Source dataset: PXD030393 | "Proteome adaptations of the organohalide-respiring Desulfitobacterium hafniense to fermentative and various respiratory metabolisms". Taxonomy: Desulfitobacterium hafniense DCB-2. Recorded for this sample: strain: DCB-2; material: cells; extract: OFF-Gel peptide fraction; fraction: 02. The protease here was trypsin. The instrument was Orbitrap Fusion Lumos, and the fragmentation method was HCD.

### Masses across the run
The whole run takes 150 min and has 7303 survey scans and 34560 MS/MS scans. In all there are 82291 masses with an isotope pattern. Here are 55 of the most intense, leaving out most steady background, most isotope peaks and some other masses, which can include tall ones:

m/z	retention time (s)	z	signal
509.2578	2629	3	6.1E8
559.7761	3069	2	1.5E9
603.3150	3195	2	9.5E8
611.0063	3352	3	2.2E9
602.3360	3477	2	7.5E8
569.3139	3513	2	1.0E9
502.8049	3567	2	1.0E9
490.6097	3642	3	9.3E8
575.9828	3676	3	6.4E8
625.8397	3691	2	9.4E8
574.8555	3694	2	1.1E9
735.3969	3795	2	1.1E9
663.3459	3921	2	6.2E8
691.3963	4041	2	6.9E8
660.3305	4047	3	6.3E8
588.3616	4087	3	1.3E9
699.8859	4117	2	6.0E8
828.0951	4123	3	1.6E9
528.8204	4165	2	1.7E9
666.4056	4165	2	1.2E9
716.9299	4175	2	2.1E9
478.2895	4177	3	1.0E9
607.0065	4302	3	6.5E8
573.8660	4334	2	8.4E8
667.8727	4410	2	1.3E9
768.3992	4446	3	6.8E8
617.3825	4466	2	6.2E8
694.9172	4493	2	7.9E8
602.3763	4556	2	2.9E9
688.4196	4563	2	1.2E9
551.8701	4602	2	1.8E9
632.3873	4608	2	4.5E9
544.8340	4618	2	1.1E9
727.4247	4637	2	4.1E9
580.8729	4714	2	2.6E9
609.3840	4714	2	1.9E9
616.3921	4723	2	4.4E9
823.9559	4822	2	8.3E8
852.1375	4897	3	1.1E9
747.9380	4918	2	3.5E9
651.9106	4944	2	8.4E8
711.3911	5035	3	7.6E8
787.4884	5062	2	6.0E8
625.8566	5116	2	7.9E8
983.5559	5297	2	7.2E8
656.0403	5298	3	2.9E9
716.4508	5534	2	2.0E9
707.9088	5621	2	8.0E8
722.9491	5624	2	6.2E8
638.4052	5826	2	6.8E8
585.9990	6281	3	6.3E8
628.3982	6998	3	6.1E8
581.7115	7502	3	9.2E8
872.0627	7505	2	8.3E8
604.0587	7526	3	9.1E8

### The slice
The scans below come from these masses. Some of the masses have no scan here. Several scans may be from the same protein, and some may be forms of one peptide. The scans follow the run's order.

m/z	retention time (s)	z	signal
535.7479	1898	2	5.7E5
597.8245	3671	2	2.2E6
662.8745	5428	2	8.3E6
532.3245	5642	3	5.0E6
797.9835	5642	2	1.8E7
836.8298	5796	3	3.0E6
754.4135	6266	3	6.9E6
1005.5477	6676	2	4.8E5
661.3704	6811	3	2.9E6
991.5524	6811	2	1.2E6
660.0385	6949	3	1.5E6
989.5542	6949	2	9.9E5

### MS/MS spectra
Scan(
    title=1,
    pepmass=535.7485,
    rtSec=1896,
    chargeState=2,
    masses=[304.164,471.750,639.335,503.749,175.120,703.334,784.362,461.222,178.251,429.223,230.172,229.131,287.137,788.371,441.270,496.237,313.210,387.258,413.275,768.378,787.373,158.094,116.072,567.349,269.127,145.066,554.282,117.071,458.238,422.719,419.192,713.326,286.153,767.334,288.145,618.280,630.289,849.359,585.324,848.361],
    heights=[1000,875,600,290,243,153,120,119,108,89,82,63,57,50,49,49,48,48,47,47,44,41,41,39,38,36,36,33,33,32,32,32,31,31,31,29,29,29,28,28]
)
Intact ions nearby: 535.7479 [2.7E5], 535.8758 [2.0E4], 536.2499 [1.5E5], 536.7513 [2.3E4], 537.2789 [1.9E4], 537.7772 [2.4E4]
Peak identities: no ion series assigned
Top hit: unassigned

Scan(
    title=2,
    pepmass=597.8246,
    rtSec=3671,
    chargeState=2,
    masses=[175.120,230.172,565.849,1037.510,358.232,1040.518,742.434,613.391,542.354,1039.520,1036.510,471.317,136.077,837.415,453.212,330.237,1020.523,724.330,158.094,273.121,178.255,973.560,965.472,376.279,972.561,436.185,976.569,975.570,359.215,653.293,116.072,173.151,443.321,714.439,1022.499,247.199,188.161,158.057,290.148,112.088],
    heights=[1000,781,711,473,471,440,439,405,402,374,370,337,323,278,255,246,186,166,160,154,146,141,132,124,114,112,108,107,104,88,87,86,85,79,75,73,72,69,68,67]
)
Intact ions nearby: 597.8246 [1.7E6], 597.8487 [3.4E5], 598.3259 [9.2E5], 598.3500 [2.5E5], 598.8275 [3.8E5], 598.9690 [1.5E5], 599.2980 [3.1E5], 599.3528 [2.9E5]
Peak identities: y1 = 175.120 | tag ion = 230.172 | b1 = 358.232 | b5 = 742.434 | b4 = 613.391 | b3 = 542.354 | b2 = 471.317 | Imm-Y = 136.077 | y7 = 837.415 | y3 = 453.212 | a1 = 330.237 | b7 = 1020.523 | y6 = 724.330 | y1-NH3 = 158.094 | y2-NH3 = 273.121 | y3-NH3 = 436.185 | y5 = 653.293 | a2 = 443.321 | a5 = 714.439 | y2 = 290.148 | Imm-R-NH3 = 112.088
Top hit: [+229.1629]-QLAAEYDR, 99%
From: D-alanine--D-alanine ligase (ddl, B8FWD5)

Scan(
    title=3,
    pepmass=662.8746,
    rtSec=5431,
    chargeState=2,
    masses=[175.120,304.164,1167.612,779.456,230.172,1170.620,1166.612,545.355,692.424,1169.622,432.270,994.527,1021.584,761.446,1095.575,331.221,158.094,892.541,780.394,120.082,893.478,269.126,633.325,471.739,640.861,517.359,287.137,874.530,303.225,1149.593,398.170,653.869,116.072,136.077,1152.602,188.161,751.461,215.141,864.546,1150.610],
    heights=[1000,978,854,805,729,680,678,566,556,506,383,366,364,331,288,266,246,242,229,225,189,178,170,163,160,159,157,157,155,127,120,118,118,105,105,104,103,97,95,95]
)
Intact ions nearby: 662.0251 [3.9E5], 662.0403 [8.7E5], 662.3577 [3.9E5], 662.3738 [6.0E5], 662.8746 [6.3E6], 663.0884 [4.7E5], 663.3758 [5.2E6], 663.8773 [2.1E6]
Peak identities: y1 = 175.120 | y2 = 304.164 | b5 = 779.456 | tag ion = 230.172 | b3 = 545.355 | b4 = 692.424 | b2 = 432.270 | y8 = 994.527 | b7 = 1021.584 | b5-H2O = 761.446 | b1 = 331.221 | y1-NH3 = 158.094 | b6 = 892.541 | y6 = 780.394 | Imm-F = 120.082 | y7 = 893.478 | y5 = 633.325 | a3 = 517.359 | y2-NH3 = 287.137 | b6-H2O = 874.530 | a1 = 303.225 | precursor-H2O²⁺ = 653.869 | a5 = 751.461 | int TL = 215.141 | a6 = 864.546
Top hit: [+229.1629]-TTLFSLEER, 99%
From: Phosphopantetheine adenylyltransferase (coaD, B8FTK5)

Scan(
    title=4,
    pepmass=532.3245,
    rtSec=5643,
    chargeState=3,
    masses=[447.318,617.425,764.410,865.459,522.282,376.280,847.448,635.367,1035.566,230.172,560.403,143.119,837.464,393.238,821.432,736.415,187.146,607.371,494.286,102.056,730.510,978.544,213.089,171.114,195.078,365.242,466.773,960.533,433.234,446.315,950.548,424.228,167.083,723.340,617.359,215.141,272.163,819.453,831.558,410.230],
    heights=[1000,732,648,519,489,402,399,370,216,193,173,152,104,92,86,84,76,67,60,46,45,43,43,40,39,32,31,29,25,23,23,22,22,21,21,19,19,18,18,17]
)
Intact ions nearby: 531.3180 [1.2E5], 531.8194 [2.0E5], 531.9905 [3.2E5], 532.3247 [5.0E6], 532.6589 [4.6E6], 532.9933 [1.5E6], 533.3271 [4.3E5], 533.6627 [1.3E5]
Peak identities: y2 = 447.318 | y4 = 617.425 | b4 = 764.410 | b5 = 865.459 | b2 = 522.282 | y1 = 376.280 | b5-H2O = 847.448 | b3 = 635.367 | b7 = 1035.566 | tag ion = 230.172 | y3 = 560.403 | int IG-CO = 143.119 | a5 = 837.464 | b1 = 393.238 | a4 = 736.415 | int TI-CO = 187.146 | a3 = 607.371 | a2 = 494.286 | Imm-E = 102.056 | y5 = 730.510 | b6 = 978.544 | int IG = 171.114 | a1 = 365.242 | b6-H2O = 960.533 | a6 = 950.548 | b3-H2O = 617.359 | int TI = 215.141 | int TIG = 272.163 | y6 = 831.558
Top hit: [+229.1629]-YEIETIGIAK[+229.1629], 99%
From: D-alanine--D-alanine ligase (ddl, B8FWD5)

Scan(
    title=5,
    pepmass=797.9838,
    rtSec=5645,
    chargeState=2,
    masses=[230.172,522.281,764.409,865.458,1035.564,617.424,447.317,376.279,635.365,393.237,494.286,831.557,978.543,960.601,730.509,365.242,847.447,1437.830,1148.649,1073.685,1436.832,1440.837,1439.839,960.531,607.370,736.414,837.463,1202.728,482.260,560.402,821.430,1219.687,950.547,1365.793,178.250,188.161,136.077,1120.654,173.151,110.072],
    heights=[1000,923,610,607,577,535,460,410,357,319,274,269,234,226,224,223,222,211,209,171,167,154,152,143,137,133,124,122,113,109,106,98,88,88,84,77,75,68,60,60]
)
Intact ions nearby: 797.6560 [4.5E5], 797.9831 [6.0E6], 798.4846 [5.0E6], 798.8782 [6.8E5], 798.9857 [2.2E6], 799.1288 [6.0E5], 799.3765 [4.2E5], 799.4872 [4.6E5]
Same neutral mass as scan 4, in a different charge state and at about the same time. Recurring here: scan 4's b6, b7, y1, y2, y3, y4, y5 and y6.
Peak identities: tag ion = 230.172 | b2 = 522.281 | b4 = 764.409 | b5 = 865.458 | b7 = 1035.564 | y4 = 617.424 | y2 = 447.317 | y1 = 376.279 | b3 = 635.365 | b1 = 393.237 | a2 = 494.286 | y6 = 831.557 | b6 = 978.543 | y7 = 960.601 | y5 = 730.509 | a1 = 365.242 | b5-H2O = 847.447 | b8 = 1148.649 | y8 = 1073.685 | b6-H2O = 960.531 | a3 = 607.370 | a4 = 736.414 | a5 = 837.463 | y9 = 1202.728 | y3 = 560.402 | b9 = 1219.687 | a6 = 950.547 | Imm-Y = 136.077 | a8 = 1120.654
Top hit: [+229.1629]-YEIETIGIAK[+229.1629], 99%
From: D-alanine--D-alanine ligase (ddl, B8FWD5)

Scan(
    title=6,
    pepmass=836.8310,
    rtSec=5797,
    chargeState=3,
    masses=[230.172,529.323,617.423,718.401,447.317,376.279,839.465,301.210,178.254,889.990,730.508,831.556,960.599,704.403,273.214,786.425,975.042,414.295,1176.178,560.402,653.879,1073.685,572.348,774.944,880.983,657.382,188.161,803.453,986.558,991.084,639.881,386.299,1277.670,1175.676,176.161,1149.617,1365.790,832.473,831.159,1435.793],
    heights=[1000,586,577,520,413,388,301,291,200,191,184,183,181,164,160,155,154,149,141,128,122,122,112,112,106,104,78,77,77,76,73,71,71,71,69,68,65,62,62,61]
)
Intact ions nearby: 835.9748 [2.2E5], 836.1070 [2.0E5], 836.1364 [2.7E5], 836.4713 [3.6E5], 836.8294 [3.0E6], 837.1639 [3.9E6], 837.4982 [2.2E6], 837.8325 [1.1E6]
Against scan 5, this peptide measures about 913.52 Da heavier. Shared peaks include that scan's y1, y2, y3, y4, y5, y6, y7 and y8. Shifted by that mass: that scan's b2 to 1435.793 (b8 here).
Peak identities: tag ion = 230.172 | b3 = 529.323 | y4 = 617.423 | b8²⁺ = 718.401 | y2 = 447.317 | y1 = 376.279 | b10²⁺ = 839.465 | b1 = 301.210 | b11²⁺ = 889.990 | y5 = 730.508 | y6 = 831.556 | y7 = 960.599 | a1 = 273.214 | b5 = 786.425 | b13²⁺ = 975.042 | b2 = 414.295 | y3 = 560.402 | b7²⁺ = 653.879 | y8 = 1073.685 | b6²⁺ = 572.348 | b9²⁺ = 774.944 | b11-H2O²⁺ = 880.983 | b4 = 657.382 | a2 = 386.299 | y10 = 1365.790 | precursor-NH3³⁺ = 831.159 | b8 = 1435.793
Top hit: [+229.1629]-AIDQEK[+229.1629]YEIETIGIAK[+229.1629], 99%
From: D-alanine--D-alanine ligase (ddl, B8FWD5)

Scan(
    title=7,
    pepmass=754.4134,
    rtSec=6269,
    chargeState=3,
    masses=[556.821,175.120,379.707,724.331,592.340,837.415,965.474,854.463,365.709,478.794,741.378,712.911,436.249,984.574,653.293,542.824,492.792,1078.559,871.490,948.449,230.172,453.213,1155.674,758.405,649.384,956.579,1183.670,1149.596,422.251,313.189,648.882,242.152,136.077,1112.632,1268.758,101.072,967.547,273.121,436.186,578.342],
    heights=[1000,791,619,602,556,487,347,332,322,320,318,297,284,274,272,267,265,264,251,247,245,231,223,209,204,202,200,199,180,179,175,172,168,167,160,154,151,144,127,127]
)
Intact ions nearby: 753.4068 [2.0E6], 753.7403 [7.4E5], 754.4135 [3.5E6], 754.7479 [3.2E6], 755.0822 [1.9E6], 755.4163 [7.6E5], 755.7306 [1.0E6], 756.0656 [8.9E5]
Against scan 2, the neutral mass is about 1066.58 Da heavier. Shared peaks include scan 2's y1, y3, y5, y6 and y7.
Peak identities: b7²⁺ = 556.821 | y1 = 175.120 | b4²⁺ = 379.707 | y6 = 724.331 | b8²⁺ = 592.340 | y7 = 837.415 | y8 = 965.474 | b5-NH3 = 854.463 | b4-NH3 = 741.378 | b10²⁺ = 712.911 | b5²⁺ = 436.249 | b6 = 984.574 | y5 = 653.293 | b6²⁺ = 492.792 | y9 = 1078.559 | b5 = 871.490 | y8-NH3 = 948.449 | tag ion = 230.172 | y3 = 453.213 | a8 = 1155.674 | b4 = 758.405 | b9²⁺ M+1 = 649.384 | a6 = 956.579 | b8 = 1183.670 | y10 = 1149.596 | int IQA = 313.189 | b9²⁺ = 648.882 | b2-NH3²⁺ = 242.152 | Imm-Y = 136.077 | b7 = 1112.632 | Imm-Q = 101.072 | b6-NH3 = 967.547 | y2-NH3 = 273.121 | y3-NH3 = 436.186
Top hit: [+229.1629]-NREELIQALQLAAEYDR, 99%
From: D-alanine--D-alanine ligase (ddl, B8FWD5)

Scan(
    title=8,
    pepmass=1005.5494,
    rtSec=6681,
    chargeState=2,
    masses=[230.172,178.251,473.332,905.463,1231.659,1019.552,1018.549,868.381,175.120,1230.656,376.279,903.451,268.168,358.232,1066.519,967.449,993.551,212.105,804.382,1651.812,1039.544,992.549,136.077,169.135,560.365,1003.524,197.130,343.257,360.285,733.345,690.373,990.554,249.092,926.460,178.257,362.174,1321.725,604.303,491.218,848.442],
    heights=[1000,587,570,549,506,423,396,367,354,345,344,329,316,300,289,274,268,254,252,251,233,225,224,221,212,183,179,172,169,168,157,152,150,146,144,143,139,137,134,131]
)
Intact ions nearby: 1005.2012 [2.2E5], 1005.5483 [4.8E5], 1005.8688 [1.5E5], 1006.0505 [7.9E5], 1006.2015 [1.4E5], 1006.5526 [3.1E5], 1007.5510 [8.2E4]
Peak identities: tag ion = 230.172 | b6 = 905.463 | b7 M+1 = 1019.552 | b7 = 1018.549 | y1 = 175.120 | int GIP = 268.168 | y8 M+1 = 993.551 | y8 = 992.549 | Imm-Y = 136.077 | b1 = 343.257 | b3 = 690.373 | a7 = 990.554 | int PYT = 362.174 | int PYTEL = 604.303 | int PYTE = 491.218 | b5 = 848.442
Top hit: [+229.1629]-LW[+31.9898]EASGIPYTELITR, 40% / another sequence or form, 60%
From: D-alanine--D-alanine ligase (ddl, B8FWD5), if the peptide is right

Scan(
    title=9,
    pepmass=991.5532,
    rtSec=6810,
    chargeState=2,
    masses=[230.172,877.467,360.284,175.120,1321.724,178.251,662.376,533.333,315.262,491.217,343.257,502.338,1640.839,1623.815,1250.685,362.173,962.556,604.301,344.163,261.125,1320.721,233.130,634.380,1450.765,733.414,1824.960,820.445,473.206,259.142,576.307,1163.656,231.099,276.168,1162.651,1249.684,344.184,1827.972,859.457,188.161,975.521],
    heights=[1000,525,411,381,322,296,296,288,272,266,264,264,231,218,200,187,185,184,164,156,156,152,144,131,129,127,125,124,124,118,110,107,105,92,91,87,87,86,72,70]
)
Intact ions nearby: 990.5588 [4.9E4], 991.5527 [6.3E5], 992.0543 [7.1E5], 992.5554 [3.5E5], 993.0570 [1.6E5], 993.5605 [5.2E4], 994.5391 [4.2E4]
Peak identities: tag ion = 230.172 | b6 = 877.467 | y1 = 175.120 | b3 = 662.376 | b2 = 533.333 | a1 = 315.262 | int PYTE = 491.217 | b1 = 343.257 | y4 = 502.338 | int PYT = 362.173 | int PYTEL = 604.301 | int PYT-H2O = 344.163 | int PY = 261.125 | y12 = 1320.721 | int PY-CO = 233.130 | a3 = 634.380 | b4 = 733.414 | b5 = 820.445 | y2-NH3 = 259.142 | y10 M+1 = 1163.656 | int TE = 231.099 | y2 = 276.168 | y10 = 1162.651 | y11 = 1249.684 | int TEL = 344.184 | b6-H2O = 859.457 | y8-NH3 = 975.521
Top hit: [+229.1629]-LW[+3.9949]EASGIPYTELITR, 90%
From: D-alanine--D-alanine ligase (ddl, B8FWD5)

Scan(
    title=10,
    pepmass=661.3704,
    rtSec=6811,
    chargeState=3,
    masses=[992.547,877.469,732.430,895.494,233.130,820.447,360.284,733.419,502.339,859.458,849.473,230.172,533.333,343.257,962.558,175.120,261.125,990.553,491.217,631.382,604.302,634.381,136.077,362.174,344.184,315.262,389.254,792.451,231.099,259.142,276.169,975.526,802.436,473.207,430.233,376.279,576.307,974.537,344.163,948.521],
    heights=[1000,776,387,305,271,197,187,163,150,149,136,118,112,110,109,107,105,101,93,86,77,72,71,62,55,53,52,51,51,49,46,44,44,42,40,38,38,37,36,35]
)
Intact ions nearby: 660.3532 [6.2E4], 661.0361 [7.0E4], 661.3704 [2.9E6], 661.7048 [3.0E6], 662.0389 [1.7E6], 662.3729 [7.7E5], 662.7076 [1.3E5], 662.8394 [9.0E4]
The same neutral mass as scan 9, at another charge and at about the same time. Recurring here: scan 9's b1, b2, b4, b5, b6, y1, y2 and y4.
Peak identities: y8 = 992.547 | b6 = 877.469 | y6 = 732.430 | y7 = 895.494 | int PY-CO = 233.130 | b5 = 820.447 | b4 = 733.419 | y4 = 502.339 | b6-H2O = 859.458 | a6 = 849.473 | tag ion = 230.172 | b2 = 533.333 | b1 = 343.257 | a7 = 962.558 | y1 = 175.120 | int PY = 261.125 | b7 = 990.553 | int PYTE = 491.217 | y5 = 631.382 | int PYTEL = 604.302 | a3 = 634.381 | Imm-Y = 136.077 | int PYT = 362.174 | int TEL = 344.184 | a1 = 315.262 | y3 = 389.254 | a5 = 792.451 | int TE = 231.099 | y2-NH3 = 259.142 | y2 = 276.169 | y8-NH3 = 975.526 | b5-H2O = 802.436 | y8-H2O = 974.537 | int PYT-H2O = 344.163
Top hit: [+229.1629]-LW[+3.9949]EASGIPYTELITR, 90%
From: D-alanine--D-alanine ligase (ddl, B8FWD5)

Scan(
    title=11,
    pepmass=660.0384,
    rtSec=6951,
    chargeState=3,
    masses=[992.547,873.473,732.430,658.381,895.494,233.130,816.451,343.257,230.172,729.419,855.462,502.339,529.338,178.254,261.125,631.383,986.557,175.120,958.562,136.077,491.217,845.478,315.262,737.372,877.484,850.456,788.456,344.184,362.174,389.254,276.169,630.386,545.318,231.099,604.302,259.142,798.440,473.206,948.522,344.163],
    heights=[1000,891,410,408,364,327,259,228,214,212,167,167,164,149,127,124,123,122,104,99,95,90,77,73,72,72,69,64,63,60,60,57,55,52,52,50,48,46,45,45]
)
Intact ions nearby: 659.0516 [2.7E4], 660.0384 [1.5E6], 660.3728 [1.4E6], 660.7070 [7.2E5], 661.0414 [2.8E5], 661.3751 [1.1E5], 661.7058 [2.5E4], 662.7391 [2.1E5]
Relative to scan 10, the neutral mass is about 4.00 Da lighter. The peaks in common include that scan's y1, y2, y3, y4, y5, y6, y7 and y8. Moved by the same mass: scan 10's b2 to 529.338, b4 to 729.419, b5 to 816.451, b6 to 873.473, b7 to 986.557.
Peak identities: y8 = 992.547 | b6 = 873.473 | y6 = 732.430 | b3 = 658.381 | y7 = 895.494 | int PY-CO = 233.130 | b5 = 816.451 | b1 = 343.257 | tag ion = 230.172 | b4 = 729.419 | b6-H2O = 855.462 | y4 = 502.339 | b2 = 529.338 | int PY = 261.125 | y5 = 631.383 | b7 = 986.557 | y1 = 175.120 | a7 = 958.562 | Imm-Y = 136.077 | int PYTE = 491.217 | a6 = 845.478 | a1 = 315.262 | y7-H2O = 877.484 | a5 = 788.456 | int TEL = 344.184 | int PYT = 362.174 | y3 = 389.254 | y2 = 276.169 | a3 = 630.386 | int TE = 231.099 | int PYTEL = 604.302 | y2-NH3 = 259.142 | b5-H2O = 798.440 | int PYT-H2O = 344.163
Top hit: [+229.1629]-LWEASGIPYTELITR, 99%
From: D-alanine--D-alanine ligase (ddl, B8FWD5)

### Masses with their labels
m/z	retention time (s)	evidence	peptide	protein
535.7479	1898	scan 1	not assigned	-
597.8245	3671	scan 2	[+229.1629]-QLAAEYDR	ddl
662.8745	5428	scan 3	[+229.1629]-TTLFSLEER	coaD
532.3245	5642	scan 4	[+229.1629]-YEIETIGIAK[+229.1629]	ddl
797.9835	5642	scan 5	[+229.1629]-YEIETIGIAK[+229.1629]	ddl
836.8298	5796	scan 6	[+229.1629]-AIDQEK[+229.1629]YEIETIGIAK[+229.1629]	ddl
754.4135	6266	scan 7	[+229.1629]-NREELIQALQLAAEYDR	ddl
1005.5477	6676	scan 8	[+229.1629]-LW[+31.9898]EASGIPYTELITR (only a guess)	ddl, if the peptide is right
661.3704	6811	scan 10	[+229.1629]-LW[+3.9949]EASGIPYTELITR	ddl
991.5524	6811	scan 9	[+229.1629]-LW[+3.9949]EASGIPYTELITR	ddl
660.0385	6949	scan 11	[+229.1629]-LWEASGIPYTELITR	ddl
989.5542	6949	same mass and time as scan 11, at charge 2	[+229.1629]-LWEASGIPYTELITR	ddl

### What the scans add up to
- Scans 2, 4, 5, 6, 7, 9, 10 and 11: 5 peptides of D-alanine--D-alanine ligase (ddl, B8FWD5). These scans cover residues 30-45, 198-214 and 328-342 of its 361 residues. Scan 8 may belong here too.